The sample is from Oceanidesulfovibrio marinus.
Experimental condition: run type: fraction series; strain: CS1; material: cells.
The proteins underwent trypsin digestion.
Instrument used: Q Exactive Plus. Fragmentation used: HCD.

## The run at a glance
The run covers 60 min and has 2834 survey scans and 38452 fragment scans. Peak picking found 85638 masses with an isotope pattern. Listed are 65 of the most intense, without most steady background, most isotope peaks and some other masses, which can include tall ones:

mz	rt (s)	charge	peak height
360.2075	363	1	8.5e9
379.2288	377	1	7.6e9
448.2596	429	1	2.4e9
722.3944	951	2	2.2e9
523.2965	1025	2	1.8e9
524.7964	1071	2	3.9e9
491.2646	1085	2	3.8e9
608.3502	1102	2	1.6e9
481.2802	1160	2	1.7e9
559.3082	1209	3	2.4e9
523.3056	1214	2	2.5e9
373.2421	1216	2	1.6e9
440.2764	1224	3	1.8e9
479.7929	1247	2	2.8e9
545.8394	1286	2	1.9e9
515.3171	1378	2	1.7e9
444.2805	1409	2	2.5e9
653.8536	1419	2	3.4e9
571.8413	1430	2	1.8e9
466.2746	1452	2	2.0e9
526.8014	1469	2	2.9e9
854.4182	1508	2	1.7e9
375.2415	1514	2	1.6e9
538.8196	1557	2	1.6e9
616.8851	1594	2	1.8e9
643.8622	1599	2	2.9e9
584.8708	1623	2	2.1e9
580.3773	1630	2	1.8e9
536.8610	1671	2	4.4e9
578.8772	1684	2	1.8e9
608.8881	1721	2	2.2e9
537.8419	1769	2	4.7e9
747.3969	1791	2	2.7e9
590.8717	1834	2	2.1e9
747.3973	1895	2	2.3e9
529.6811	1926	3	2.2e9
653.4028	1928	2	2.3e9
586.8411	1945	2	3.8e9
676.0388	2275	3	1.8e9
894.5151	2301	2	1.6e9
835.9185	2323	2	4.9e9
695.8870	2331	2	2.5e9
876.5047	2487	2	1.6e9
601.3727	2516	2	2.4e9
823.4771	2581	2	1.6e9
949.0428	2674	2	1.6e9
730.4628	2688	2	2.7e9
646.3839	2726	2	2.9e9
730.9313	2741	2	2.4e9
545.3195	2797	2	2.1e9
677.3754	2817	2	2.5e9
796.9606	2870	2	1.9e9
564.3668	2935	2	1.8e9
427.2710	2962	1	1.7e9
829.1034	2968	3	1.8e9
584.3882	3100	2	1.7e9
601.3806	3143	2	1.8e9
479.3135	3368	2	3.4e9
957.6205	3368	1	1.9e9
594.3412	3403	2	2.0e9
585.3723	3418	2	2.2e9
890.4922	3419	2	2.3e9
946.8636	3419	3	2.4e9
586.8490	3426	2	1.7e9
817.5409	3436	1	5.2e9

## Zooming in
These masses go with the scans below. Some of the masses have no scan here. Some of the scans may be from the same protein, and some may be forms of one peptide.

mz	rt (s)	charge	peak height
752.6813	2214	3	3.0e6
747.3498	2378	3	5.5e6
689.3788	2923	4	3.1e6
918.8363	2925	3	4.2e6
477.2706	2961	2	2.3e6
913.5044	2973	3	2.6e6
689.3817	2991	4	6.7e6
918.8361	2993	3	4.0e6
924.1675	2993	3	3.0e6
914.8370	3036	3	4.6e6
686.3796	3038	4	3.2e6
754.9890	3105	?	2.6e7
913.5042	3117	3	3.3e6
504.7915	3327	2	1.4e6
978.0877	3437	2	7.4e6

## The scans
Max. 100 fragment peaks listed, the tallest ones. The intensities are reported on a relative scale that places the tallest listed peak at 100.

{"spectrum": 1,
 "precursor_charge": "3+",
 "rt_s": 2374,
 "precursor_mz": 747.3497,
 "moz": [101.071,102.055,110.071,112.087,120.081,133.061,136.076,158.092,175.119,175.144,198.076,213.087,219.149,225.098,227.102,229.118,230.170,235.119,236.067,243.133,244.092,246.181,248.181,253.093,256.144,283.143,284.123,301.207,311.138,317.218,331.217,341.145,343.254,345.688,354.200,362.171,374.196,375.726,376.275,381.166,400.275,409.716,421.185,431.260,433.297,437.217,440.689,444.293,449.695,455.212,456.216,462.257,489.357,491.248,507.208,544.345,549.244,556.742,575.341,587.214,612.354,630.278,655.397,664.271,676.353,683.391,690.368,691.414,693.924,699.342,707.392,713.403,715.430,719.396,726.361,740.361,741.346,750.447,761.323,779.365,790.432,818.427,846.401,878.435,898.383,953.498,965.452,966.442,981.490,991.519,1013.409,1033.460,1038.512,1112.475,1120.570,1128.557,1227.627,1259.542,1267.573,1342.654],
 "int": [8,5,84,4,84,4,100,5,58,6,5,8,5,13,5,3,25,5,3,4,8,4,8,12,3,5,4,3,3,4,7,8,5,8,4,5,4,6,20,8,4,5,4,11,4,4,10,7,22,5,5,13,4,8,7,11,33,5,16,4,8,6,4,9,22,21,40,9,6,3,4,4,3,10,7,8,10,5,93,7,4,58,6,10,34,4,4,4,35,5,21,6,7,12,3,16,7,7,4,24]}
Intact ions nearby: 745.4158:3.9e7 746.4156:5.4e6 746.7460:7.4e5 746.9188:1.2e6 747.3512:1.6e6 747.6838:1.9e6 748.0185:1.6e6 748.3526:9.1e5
Interpretation: (+229.16)-TMLDQYFVDHPDQMDR
Confidence: 99%
Ion assignments: 175.119 y1 | 421.185 y3 | 549.244 y4 | 664.271 y5 | 761.323 y6 | 381.166 y6++ | 898.383 y7 | 449.695 y7++ | 1013.409 y8 | 507.208 y8++ | 1112.475 y9 | 556.742 y9++ | 1259.542 y10 | 630.278 y10++ | 331.217 b1 | 462.257 b2 | 575.341 b3 | 690.368 b4 | 818.427 b5 | 981.490 b6 | 1128.557 b7 | 1227.627 b8 | 1342.654 b9 | 740.361 b10++ | 846.401 b12++ | 1033.460 b15++ | 158.092 y1-NH3 | 440.689 y7-H2O++ | 790.432 a5 | 953.498 a6 | 741.346 prec-H2O+++ | 213.087 int PD | 225.098 int DH-CO | 229.118 int LD | 235.119 int HP | 244.092 int DQ | 253.093 int DH | 283.143 int YF-CO | 311.138 int YF | 341.145 int PDQ | 362.171 int FVD | 587.214 int PDQMD | 101.071 imm Q | 110.071 imm H | 112.087 imm R-NH3 | 120.081 imm F | 136.076 imm Y | 230.170 intact tag

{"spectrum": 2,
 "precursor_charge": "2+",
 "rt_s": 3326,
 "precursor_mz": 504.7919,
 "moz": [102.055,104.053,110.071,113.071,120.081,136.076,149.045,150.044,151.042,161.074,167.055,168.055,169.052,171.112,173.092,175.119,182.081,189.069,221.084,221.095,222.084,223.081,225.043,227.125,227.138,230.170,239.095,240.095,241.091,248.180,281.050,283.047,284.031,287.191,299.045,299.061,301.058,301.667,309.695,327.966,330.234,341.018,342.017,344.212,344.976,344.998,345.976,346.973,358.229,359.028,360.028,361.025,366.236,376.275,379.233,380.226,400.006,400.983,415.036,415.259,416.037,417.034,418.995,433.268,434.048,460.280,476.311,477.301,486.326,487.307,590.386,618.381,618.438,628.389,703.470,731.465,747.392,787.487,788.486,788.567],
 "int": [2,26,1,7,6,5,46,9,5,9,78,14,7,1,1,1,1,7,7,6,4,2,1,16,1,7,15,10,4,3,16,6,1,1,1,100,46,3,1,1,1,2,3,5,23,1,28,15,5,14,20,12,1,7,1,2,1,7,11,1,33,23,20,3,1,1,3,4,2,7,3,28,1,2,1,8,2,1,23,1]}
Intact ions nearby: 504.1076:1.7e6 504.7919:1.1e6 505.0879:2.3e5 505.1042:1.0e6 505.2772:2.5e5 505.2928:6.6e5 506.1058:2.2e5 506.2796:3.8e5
Interpretation: (+229.16)-GAFLLGMA
Confidence: 45%
Ion assignments: 221.095 y2 | 287.191 b1 | 358.229 b2 | 618.381 b4 | 731.465 b5 | 788.486 b6 | 330.234 a2 | 477.301 a3 | 590.386 a4 | 703.470 a5 | 104.053 imm M | 120.081 imm F | 230.170 intact tag

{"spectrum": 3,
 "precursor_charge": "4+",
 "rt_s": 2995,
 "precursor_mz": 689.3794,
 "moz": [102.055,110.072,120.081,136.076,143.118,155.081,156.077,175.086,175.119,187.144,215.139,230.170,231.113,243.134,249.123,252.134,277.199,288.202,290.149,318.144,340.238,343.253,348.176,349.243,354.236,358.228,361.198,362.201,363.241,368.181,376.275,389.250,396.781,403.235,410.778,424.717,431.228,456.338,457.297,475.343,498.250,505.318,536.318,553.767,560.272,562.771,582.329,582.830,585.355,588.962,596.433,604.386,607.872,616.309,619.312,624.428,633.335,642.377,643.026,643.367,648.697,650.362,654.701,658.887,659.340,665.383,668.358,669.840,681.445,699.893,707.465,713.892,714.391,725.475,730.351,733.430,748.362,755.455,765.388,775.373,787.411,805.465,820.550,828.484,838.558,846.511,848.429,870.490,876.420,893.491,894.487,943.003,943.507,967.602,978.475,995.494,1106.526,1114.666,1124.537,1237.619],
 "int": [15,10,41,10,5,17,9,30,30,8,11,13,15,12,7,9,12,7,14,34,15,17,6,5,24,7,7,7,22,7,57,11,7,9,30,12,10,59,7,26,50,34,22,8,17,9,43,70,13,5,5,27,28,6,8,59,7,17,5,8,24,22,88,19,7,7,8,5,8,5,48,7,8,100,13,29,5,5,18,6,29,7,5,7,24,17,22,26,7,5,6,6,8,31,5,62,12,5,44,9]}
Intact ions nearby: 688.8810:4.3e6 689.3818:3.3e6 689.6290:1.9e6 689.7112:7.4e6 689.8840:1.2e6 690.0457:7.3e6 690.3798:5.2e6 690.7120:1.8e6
Interpretation: (+229.16)-QVQGIDPPFADHTLIDTW(+15.99)VK(+229.16)
Confidence: 40%
Ion assignments: 376.275 y1 | 475.343 y2 | 893.491 y5 | 894.487 y13++ | 943.003 y14++ | 358.228 b1 | 457.297 b2 | 585.355 b3 | 642.377 b4 | 755.455 b5 | 870.490 b6 | 110.072 imm H | 120.081 imm F | 230.170 intact tag | 943.507 y14++ isotope

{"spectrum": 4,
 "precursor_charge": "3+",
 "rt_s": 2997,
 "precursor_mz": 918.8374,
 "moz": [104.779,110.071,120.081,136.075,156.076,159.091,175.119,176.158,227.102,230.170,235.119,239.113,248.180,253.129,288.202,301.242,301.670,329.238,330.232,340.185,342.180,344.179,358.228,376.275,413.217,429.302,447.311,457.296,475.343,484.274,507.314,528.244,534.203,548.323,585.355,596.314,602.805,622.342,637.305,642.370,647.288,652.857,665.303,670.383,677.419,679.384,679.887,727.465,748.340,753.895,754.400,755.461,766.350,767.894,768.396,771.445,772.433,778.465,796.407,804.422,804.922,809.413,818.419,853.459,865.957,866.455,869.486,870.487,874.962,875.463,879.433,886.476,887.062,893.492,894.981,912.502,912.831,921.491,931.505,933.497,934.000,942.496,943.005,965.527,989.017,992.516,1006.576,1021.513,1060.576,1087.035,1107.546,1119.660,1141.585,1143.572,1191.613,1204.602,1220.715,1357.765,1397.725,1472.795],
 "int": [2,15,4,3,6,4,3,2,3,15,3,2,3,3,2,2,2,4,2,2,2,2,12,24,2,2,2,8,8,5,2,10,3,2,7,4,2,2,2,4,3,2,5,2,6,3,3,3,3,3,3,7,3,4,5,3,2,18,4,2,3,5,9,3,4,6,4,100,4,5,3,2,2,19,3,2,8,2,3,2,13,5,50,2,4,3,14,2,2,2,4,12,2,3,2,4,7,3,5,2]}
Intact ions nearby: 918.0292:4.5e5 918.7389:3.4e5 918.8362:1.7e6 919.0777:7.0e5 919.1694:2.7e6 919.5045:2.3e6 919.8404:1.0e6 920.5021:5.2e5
Interpretation: (+229.16)-QVQGIDPPFADHTLIDTW(+15.99)VK(+229.16)
Confidence: 90%
Ion assignments: 376.275 y1 | 475.343 y2 | 677.419 y3 | 778.465 y4 | 893.492 y5 | 1006.576 y6 | 1119.660 y7 | 1220.715 y8 | 1357.765 y9 | 679.384 y9++ | 1472.795 y10 | 943.005 y14++ | 358.228 b1 | 457.296 b2 | 585.355 b3 | 642.370 b4 | 755.461 b5 | 870.487 b6 | 1397.725 b11 | 767.894 b12++ | 818.419 b13++ | 874.962 b14++ | 931.505 b15++ | 989.017 b16++ | 670.383 y9-H2O++ | 934.000 y14-H2O++ | 853.459 b6-NH3 | 809.413 b13-H2O++ | 865.957 b14-H2O++ | 866.455 b14-NH3++ | 330.232 a1 | 429.302 a2 | 727.465 a5 | 912.831 prec-H2O+++ | 239.113 int HT | 342.180 int PPF | 413.217 int PPFA | 528.244 int PPFAD | 665.303 int PPFADH | 110.071 imm H | 120.081 imm F | 159.091 imm W | 230.170 intact tag | 679.887 y9++ isotope | 768.396 b12++ isotope | 875.463 b14++ isotope

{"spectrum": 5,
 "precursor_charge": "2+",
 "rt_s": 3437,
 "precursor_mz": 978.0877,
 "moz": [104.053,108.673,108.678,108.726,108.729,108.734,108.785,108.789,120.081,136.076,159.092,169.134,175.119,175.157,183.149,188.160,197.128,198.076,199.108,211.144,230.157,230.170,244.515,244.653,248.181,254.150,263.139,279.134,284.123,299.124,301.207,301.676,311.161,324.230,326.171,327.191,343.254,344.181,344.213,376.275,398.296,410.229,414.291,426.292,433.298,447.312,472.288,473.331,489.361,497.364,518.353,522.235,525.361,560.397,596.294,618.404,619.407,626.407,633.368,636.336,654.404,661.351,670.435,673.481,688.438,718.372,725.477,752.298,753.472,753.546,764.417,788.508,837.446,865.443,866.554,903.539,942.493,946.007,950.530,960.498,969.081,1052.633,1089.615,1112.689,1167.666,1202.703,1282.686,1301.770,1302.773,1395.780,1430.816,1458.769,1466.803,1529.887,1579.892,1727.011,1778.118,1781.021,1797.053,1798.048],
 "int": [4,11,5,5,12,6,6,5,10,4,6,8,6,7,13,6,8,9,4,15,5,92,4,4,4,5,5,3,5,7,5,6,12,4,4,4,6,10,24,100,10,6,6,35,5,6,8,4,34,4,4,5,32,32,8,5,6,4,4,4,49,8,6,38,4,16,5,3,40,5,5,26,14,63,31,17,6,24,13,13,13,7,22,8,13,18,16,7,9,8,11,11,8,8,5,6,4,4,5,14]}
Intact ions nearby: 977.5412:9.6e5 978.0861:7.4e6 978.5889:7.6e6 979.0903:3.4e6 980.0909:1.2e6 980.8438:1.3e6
Interpretation: (+229.16)-PVVEVLWDDIALK(+229.16)
Confidence: 99%
Ion assignments: 376.275 y1 | 489.361 y2 | 560.397 y3 | 673.481 y4 | 788.508 y5 | 903.539 y6 | 1089.615 y7 | 1202.703 y8 | 1301.770 y9 | 1430.816 y10 | 1529.887 y11 | 426.292 b2 | 525.361 b3 | 654.404 b4 | 753.472 b5 | 866.554 b6 | 1052.633 b7 | 1167.666 b8 | 1282.686 b9 | 1395.780 b10 | 1466.803 b11 | 1579.892 b12 | 398.296 a2 | 497.364 a3 | 626.407 a4 | 725.477 a5 | 969.081 prec-H2O++ | 159.092 imm W | 230.170 intact tag | 1302.773 y9 isotope

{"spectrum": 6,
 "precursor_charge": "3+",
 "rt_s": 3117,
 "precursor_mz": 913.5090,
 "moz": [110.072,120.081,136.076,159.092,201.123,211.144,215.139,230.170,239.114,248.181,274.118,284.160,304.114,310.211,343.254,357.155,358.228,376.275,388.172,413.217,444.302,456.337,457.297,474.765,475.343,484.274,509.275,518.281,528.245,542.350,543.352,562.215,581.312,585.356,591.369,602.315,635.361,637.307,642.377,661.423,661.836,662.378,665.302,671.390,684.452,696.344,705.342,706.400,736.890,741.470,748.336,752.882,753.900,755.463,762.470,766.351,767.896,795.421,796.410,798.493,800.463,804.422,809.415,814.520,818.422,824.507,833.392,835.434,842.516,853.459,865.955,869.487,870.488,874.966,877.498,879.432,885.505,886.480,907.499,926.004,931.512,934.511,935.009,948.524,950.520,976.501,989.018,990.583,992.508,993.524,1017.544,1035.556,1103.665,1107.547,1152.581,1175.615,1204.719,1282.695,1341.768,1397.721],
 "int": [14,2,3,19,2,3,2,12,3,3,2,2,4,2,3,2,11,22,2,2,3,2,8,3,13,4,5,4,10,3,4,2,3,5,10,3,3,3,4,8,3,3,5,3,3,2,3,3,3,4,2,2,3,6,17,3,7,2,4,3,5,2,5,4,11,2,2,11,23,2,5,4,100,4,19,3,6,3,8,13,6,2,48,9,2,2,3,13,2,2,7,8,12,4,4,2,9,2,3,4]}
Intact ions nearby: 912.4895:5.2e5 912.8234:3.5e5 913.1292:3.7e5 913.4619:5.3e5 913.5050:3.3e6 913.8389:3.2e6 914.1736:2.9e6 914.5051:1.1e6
Compared with scan 4, this peptide measures about 15.99 Da lighter. Recurring here: that scan's b11, b12++, b13++, b14++, b15++, b16++, y1 and y2. Moved by the same mass: that scan's y3 to 661.423, y4 to 762.470, y5 to 877.498, y6 to 990.583, y7 to 1103.665.
Interpretation: (+229.16)-QVQGIDPPFADHTLIDTWVK(+229.16)
Confidence: 90%
Ion assignments: 376.275 y1 | 475.343 y2 | 661.423 y3 | 762.470 y4 | 877.498 y5 | 990.583 y6 | 1103.665 y7 | 1204.719 y8 | 1341.768 y9 | 671.390 y9++ | 886.480 y13++ | 935.009 y14++ | 358.228 b1 | 457.297 b2 | 585.356 b3 | 642.377 b4 | 755.463 b5 | 870.488 b6 | 1282.695 b10 | 1397.721 b11 | 767.896 b12++ | 818.422 b13++ | 874.966 b14++ | 931.512 b15++ | 989.018 b16++ | 662.378 y9-H2O++ | 926.004 y14-H2O++ | 853.459 b6-NH3 | 950.520 b7-NH3 | 809.415 b13-H2O++ | 865.955 b14-H2O++ | 907.499 prec-H2O+++ | 215.139 int TL | 239.114 int HT | 413.217 int PPFA | 528.245 int PPFAD | 665.302 int PPFADH | 110.072 imm H | 120.081 imm F | 159.092 imm W | 230.170 intact tag

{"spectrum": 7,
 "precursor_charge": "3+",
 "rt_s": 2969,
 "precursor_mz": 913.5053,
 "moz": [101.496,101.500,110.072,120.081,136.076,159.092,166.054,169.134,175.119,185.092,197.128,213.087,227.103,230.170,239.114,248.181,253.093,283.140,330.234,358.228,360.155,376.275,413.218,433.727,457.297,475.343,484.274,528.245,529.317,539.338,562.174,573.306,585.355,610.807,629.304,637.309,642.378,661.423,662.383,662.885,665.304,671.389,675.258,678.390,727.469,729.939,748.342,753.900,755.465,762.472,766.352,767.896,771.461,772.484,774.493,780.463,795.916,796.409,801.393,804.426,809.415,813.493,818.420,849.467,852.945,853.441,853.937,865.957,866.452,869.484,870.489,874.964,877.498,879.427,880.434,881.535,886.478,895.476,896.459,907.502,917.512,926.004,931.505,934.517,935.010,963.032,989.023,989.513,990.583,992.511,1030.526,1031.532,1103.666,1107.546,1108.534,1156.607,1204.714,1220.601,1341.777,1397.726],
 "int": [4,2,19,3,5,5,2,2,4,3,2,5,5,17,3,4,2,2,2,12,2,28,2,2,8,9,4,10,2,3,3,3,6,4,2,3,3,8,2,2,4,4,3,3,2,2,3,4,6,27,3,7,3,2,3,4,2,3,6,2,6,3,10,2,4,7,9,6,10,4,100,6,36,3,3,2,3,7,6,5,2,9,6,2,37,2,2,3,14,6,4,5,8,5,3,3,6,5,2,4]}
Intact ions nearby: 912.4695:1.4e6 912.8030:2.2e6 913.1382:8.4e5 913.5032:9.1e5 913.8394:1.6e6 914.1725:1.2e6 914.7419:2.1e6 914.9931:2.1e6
The same precursor as scan 6, but 2 min earlier. The peaks in common include scan 6's y5, y6, y7, y8, y9, y9++, y13++ and y14++.
Interpretation: (+229.16)-QVQGIDPPFADHTLIDTWVK(+229.16)
Confidence: 99%
Ion assignments: 376.275 y1 | 475.343 y2 | 661.423 y3 | 762.472 y4 | 877.498 y5 | 990.583 y6 | 1103.666 y7 | 1204.714 y8 | 1341.777 y9 | 671.389 y9++ | 886.478 y13++ | 935.010 y14++ | 358.228 b1 | 457.297 b2 | 585.355 b3 | 642.378 b4 | 755.465 b5 | 870.489 b6 | 1397.726 b11 | 767.896 b12++ | 818.420 b13++ | 874.964 b14++ | 931.505 b15++ | 989.023 b16++ | 662.383 y9-H2O++ | 926.004 y14-H2O++ | 809.415 b13-H2O++ | 865.957 b14-H2O++ | 866.452 b14-NH3++ | 330.234 a1 | 727.469 a5 | 907.502 prec-H2O+++ | 185.092 int DP-CO | 213.087 int DP | 239.114 int HT | 253.093 int DH | 413.218 int PPFA | 528.245 int PPFAD | 665.304 int PPFADH | 110.072 imm H | 120.081 imm F | 159.092 imm W | 230.170 intact tag | 662.885 y9-H2O++ isotope

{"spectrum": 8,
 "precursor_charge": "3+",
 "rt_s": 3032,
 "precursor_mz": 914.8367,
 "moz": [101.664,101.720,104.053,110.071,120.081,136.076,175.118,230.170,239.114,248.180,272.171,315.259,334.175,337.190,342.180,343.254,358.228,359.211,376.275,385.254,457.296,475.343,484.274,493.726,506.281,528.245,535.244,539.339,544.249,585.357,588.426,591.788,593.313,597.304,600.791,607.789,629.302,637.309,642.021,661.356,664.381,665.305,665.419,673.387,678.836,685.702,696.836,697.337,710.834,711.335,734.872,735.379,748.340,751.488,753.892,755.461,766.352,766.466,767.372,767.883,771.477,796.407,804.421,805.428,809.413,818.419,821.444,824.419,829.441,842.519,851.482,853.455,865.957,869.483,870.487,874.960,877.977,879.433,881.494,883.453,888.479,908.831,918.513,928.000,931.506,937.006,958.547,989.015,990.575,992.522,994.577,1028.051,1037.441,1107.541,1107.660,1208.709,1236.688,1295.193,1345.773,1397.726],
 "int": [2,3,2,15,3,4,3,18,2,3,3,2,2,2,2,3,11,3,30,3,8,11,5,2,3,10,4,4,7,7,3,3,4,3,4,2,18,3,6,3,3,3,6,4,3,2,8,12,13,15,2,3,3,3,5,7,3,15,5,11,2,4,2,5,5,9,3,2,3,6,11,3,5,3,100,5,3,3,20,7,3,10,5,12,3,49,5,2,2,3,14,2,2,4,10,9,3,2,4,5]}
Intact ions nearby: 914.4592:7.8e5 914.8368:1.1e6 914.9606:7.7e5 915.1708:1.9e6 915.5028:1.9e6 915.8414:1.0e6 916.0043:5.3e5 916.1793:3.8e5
Compared with scan 6, the neutral mass is about 3.98 Da heavier. Recurring here: scan 6's b6, b11, b13++, b14++, b15++, b16++, y1 and y2. Shifted by that mass: that scan's y3 to 665.419, y4 to 766.466, y5 to 881.494, y6 to 994.577, y7 to 1107.660.
Interpretation: (+229.16)-QVQGIDPPFADHTLIDTW(+3.99)VK(+229.16)
Confidence: 90%
Ion assignments: 376.275 y1 | 475.343 y2 | 665.419 y3 | 766.466 y4 | 881.494 y5 | 994.577 y6 | 1107.660 y7 | 1208.709 y8 | 1345.773 y9 | 673.387 y9++ | 888.479 y13++ | 937.006 y14++ | 358.228 b1 | 457.296 b2 | 585.357 b3 | 755.461 b5 | 870.487 b6 | 1397.726 b11 | 818.419 b13++ | 874.960 b14++ | 931.506 b15++ | 989.015 b16++ | 664.381 y9-H2O++ | 928.000 y14-H2O++ | 853.455 b6-NH3 | 809.413 b13-H2O++ | 865.957 b14-H2O++ | 908.831 prec-H2O+++ | 239.114 int HT | 342.180 int PPF | 528.245 int PPFAD | 665.305 int PPFADH | 110.071 imm H | 120.081 imm F | 230.170 intact tag

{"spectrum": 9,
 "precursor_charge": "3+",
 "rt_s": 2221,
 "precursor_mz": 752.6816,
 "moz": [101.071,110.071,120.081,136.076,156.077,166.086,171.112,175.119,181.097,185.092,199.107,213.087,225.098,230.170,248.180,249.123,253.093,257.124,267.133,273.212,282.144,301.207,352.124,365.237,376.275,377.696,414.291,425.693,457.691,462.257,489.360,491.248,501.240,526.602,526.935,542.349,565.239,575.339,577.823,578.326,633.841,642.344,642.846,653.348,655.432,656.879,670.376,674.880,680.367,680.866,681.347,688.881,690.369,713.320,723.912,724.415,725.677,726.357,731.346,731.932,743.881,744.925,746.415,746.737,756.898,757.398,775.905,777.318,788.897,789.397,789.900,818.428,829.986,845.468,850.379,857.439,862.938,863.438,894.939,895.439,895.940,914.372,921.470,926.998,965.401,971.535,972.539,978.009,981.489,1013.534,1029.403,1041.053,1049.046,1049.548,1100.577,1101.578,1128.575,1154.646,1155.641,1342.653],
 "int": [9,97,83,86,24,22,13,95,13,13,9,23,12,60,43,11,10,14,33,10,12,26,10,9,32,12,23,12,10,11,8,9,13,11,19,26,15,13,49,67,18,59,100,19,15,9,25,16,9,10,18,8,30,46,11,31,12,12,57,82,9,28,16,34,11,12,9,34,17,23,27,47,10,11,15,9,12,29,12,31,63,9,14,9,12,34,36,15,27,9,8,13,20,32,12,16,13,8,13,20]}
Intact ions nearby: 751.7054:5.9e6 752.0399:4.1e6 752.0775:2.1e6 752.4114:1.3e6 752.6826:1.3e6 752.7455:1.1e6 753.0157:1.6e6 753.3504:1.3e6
Against scan 1, the neutral mass is about 16.00 Da heavier. Shared peaks include scan 1's b2, b3, b4, b5, b6, b9 and y1. Shifted by that mass, divided by the ion's charge: scan 1's y4 to 565.239, y6 to 777.318, y7 to 914.372, y7++ to 457.691, y8 to 1029.403.
Interpretation: (+229.16)-TMLDQYFVDHPDQM(+15.99)DR
Confidence: 99%
Ion assignments: 175.119 y1 | 565.239 y4 | 777.318 y6 | 914.372 y7 | 457.691 y7++ | 1029.403 y8 | 462.257 b2 | 575.339 b3 | 690.369 b4 | 818.428 b5 | 981.489 b6 | 1342.653 b9 | 501.240 y4-CH4SO | 713.320 y6-CH4SO | 850.379 y7-CH4SO | 425.693 y7-CH4SO++ | 965.401 y8-CH4SO | 731.346 prec-CH4SO+++ | 101.071 imm Q | 110.071 imm H | 120.081 imm F | 136.076 imm Y | 230.170 intact tag

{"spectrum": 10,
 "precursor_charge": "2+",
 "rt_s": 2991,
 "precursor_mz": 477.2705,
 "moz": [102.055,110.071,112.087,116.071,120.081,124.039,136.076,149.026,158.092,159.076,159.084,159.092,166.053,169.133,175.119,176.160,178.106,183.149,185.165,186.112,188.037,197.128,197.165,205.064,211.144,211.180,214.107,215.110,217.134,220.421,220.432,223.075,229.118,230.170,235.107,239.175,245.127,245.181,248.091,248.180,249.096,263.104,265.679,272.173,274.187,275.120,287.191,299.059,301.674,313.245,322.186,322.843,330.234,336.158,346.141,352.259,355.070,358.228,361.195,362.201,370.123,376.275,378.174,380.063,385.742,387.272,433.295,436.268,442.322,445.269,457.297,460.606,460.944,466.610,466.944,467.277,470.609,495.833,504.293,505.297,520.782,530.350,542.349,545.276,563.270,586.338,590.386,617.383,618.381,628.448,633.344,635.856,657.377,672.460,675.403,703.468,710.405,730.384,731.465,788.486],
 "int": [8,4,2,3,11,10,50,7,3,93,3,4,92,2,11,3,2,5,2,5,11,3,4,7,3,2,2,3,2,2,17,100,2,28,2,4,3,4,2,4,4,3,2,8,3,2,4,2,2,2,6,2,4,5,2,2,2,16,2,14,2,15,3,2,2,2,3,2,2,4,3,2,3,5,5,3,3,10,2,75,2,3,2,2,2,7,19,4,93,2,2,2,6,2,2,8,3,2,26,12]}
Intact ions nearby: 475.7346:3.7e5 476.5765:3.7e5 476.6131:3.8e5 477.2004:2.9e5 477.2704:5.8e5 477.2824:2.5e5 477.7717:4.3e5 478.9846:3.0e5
Interpretation: (+229.16)-GAFLLGM(+15.99)
Confidence: 99%
Ion assignments: 166.053 y1 | 223.075 y2 | 336.158 y3 | 287.191 b1 | 358.228 b2 | 505.297 b3 | 618.381 b4 | 731.465 b5 | 788.486 b6 | 102.055 y1-CH4SO | 159.076 y2-CH4SO | 205.064 y2-H2O | 330.234 a2 | 590.386 a4 | 703.468 a5 | 445.269 prec-CH4SO++ | 120.081 imm F | 230.170 intact tag

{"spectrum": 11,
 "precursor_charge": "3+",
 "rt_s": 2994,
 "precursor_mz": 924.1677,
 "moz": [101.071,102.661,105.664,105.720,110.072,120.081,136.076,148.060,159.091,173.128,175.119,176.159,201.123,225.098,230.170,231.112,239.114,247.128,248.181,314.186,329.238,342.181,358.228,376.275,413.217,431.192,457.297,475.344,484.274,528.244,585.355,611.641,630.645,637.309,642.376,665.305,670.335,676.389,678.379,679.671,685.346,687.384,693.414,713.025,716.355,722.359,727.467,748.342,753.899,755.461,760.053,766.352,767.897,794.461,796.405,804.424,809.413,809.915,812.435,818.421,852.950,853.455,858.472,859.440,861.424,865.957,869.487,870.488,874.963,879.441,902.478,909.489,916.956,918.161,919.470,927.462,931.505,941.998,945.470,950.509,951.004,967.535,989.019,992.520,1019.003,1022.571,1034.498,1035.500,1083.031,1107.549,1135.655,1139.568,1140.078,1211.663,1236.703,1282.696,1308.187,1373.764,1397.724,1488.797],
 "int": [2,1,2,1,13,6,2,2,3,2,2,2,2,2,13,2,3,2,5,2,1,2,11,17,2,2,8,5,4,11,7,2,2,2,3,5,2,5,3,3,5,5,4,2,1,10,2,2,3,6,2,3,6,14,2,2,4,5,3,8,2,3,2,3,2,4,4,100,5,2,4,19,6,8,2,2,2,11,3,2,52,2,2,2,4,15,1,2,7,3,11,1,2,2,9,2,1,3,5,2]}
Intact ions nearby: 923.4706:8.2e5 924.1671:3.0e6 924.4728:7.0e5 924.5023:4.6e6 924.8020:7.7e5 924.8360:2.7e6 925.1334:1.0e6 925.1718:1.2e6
Relative to scan 6, this peptide measures about 31.98 Da heavier. The peaks in common include that scan's b11, b12++, b13++, b14++, b15++, b16++, y1 and y2. Shifted by that mass: scan 6's y3 to 693.414, y4 to 794.461, y5 to 909.489, y6 to 1022.571, y7 to 1135.655.
Interpretation: (+229.16)-QVQGIDPPFADHTLIDTW(+31.99)VK(+229.16)
Confidence: 90%
Ion assignments: 376.275 y1 | 475.344 y2 | 693.414 y3 | 794.461 y4 | 909.489 y5 | 1022.571 y6 | 1135.655 y7 | 1236.703 y8 | 1373.764 y9 | 687.384 y9++ | 1488.797 y10 | 902.478 y13++ | 951.004 y14++ | 358.228 b1 | 457.297 b2 | 585.355 b3 | 642.376 b4 | 755.461 b5 | 870.488 b6 | 967.535 b7 | 1211.663 b9 | 1282.696 b10 | 1397.724 b11 | 767.897 b12++ | 818.421 b13++ | 874.963 b14++ | 931.505 b15++ | 989.019 b16++ | 676.389 y3-NH3 | 678.379 y9-H2O++ | 941.998 y14-H2O++ | 853.455 b6-NH3 | 950.509 b7-NH3 | 809.413 b13-H2O++ | 865.957 b14-H2O++ | 1139.568 b18-H2O++ | 727.467 a5 | 918.161 prec-H2O+++ | 239.114 int HT | 342.181 int PPF | 413.217 int PPFA | 431.192 int PFAD | 528.244 int PPFAD | 665.305 int PPFADH | 101.071 imm Q | 110.072 imm H | 120.081 imm F | 159.091 imm W | 230.170 intact tag | 809.915 b13-H2O++ isotope | 1140.078 b18-H2O++ isotope

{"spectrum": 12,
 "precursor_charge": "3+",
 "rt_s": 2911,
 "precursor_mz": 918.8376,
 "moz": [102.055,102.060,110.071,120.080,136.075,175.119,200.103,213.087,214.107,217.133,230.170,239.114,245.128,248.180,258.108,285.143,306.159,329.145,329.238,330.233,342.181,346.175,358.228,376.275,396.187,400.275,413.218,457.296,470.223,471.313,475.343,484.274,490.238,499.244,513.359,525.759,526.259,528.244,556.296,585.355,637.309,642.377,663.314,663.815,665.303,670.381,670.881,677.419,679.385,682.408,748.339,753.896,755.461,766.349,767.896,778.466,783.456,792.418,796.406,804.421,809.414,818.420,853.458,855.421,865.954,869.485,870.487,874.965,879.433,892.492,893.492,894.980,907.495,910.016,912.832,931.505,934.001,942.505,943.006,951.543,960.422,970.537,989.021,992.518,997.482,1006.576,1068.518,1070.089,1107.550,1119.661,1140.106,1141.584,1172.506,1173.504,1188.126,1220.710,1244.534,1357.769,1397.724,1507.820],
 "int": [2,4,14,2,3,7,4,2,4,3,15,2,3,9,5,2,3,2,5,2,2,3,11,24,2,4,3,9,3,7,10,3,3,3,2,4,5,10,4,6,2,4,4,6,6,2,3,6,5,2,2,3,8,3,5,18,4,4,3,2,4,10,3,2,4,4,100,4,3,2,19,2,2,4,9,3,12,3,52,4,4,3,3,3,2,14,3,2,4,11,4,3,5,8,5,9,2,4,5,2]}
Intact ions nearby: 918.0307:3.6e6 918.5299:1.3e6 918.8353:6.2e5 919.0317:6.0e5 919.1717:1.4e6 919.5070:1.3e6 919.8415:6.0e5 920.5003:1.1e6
Same precursor as scan 4. Shared peaks include scan 4's y4, y5, y6, y7, y8, y9, y9++ and y14++.
Interpretation: (+229.16)-QVQGIDPPFADHTLIDTW(+15.99)VK(+229.16)
Confidence: 90%
Ion assignments: 376.275 y1 | 475.343 y2 | 677.419 y3 | 778.466 y4 | 893.492 y5 | 1006.576 y6 | 1119.661 y7 | 1220.710 y8 | 1357.769 y9 | 679.385 y9++ | 943.006 y14++ | 358.228 b1 | 457.296 b2 | 585.355 b3 | 642.377 b4 | 755.461 b5 | 870.487 b6 | 1397.724 b11 | 767.896 b12++ | 818.420 b13++ | 874.965 b14++ | 931.505 b15++ | 989.021 b16++ | 670.381 y9-H2O++ | 934.001 y14-H2O++ | 853.458 b6-NH3 | 809.414 b13-H2O++ | 865.954 b14-H2O++ | 330.233 a1 | 912.832 prec-H2O+++ | 213.087 int DP | 217.133 int PF-CO | 239.114 int HT | 245.128 int PF | 342.181 int PPF | 413.218 int PPFA | 528.244 int PPFAD | 665.303 int PPFADH | 110.071 imm H | 120.080 imm F | 230.170 intact tag | 670.881 y9-H2O++ isotope

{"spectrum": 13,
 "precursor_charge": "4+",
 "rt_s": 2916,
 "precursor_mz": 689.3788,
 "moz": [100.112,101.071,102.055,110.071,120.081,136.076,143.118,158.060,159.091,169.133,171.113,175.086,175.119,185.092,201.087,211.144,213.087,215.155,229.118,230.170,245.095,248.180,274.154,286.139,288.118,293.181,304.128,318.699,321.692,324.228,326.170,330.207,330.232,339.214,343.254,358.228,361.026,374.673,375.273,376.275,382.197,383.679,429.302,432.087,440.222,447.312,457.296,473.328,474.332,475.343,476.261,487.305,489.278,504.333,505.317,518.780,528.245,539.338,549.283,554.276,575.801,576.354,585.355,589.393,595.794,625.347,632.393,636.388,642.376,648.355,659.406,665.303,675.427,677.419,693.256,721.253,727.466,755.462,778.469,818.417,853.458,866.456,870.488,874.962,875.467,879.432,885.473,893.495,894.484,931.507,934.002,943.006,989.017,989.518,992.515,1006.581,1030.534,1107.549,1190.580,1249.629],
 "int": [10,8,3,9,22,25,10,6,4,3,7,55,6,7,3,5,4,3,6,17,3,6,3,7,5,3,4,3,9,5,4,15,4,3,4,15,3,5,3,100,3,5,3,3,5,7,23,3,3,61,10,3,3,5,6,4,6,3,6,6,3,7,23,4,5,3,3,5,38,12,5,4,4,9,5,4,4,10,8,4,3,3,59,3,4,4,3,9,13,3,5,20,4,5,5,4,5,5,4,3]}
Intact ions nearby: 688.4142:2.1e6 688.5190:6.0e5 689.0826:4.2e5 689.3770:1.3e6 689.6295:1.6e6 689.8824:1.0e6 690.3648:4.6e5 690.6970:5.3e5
The same neutral mass as scan 4, in a different charge state. Recurring here: that scan's b16++, y1, y2, y3, y4, y5, y6 and y14++.
Interpretation: (+229.16)-QVQGIDPPFADHTLIDTW(+15.99)VK(+229.16)
Confidence: 90%
Ion assignments: 376.275 y1 | 475.343 y2 | 677.419 y3 | 339.214 y3++ | 778.469 y4 | 893.495 y5 | 1006.581 y6 | 894.484 y13++ | 943.006 y14++ | 358.228 b1 | 457.296 b2 | 585.355 b3 | 642.376 b4 | 755.462 b5 | 870.488 b6 | 818.417 b13++ | 874.962 b14++ | 931.507 b15++ | 989.017 b16++ | 659.406 y3-H2O | 885.473 y13-H2O++ | 934.002 y14-H2O++ | 625.347 b4-NH3 | 853.458 b6-NH3 | 866.456 b14-NH3++ | 1030.534 b17-H2O++ | 330.232 a1 | 429.302 a2 | 727.466 a5 | 143.118 int GI-CO | 171.113 int GI | 185.092 int DP-CO | 213.087 int DP | 229.118 int ID | 286.139 int GID | 304.128 int TW(+15.99) | 326.170 int IDP | 528.245 int PPFAD | 665.303 int PPFADH | 101.071 imm Q | 110.071 imm H | 120.081 imm F | 159.091 imm W | 230.170 intact tag | 875.467 b14++ isotope | 989.518 b16++ isotope

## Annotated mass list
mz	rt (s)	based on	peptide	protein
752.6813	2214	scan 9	(+229.16)-TMLDQYFVDHPDQM(+15.99)DR	Uncharacterized protein (A0A6P1ZLJ5)
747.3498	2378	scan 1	(+229.16)-TMLDQYFVDHPDQMDR	Uncharacterized protein (A0A6P1ZLJ5)
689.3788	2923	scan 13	(+229.16)-QVQGIDPPFADHTLIDTW(+15.99)VK(+229.16)	Uncharacterized protein (A0A6P1ZLJ5)
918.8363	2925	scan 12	(+229.16)-QVQGIDPPFADHTLIDTW(+15.99)VK(+229.16)	Uncharacterized protein (A0A6P1ZLJ5)
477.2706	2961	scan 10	(+229.16)-GAFLLGM(+15.99)	Uncharacterized protein (A0A6P1ZLJ5)
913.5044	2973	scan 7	(+229.16)-QVQGIDPPFADHTLIDTWVK(+229.16)	Uncharacterized protein (A0A6P1ZLJ5)
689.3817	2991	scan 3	(+229.16)-QVQGIDPPFADHTLIDTW(+15.99)VK(+229.16) (only a guess)	Uncharacterized protein (A0A6P1ZLJ5), if the peptide is right
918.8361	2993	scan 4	(+229.16)-QVQGIDPPFADHTLIDTW(+15.99)VK(+229.16)	Uncharacterized protein (A0A6P1ZLJ5)
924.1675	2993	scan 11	(+229.16)-QVQGIDPPFADHTLIDTW(+31.99)VK(+229.16)	Uncharacterized protein (A0A6P1ZLJ5)
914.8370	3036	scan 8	(+229.16)-QVQGIDPPFADHTLIDTW(+3.99)VK(+229.16)	Uncharacterized protein (A0A6P1ZLJ5)
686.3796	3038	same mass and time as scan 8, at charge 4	(+229.16)-QVQGIDPPFADHTLIDTW(+3.99)VK(+229.16)	Uncharacterized protein (A0A6P1ZLJ5)
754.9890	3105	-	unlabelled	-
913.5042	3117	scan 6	(+229.16)-QVQGIDPPFADHTLIDTWVK(+229.16)	Uncharacterized protein (A0A6P1ZLJ5)
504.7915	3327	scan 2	(+229.16)-GAFLLGMA (only a guess)	Uncharacterized protein (A0A6P1ZLJ5), if the peptide is right
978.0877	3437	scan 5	(+229.16)-PVVEVLWDDIALK(+229.16)	Uncharacterized protein (A0A6P1ZLJ5)

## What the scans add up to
- Scans 1, 4, 5, 6, 7, 8, 9, 10, 11, 12 and 13: 4 peptides of Uncharacterized protein (DQK91_06495, A0A6P1ZLJ5). These scans cover residues 47-53, 62-81 and 93-121 of its 129 residues. Scans 2 and 3 may belong here too.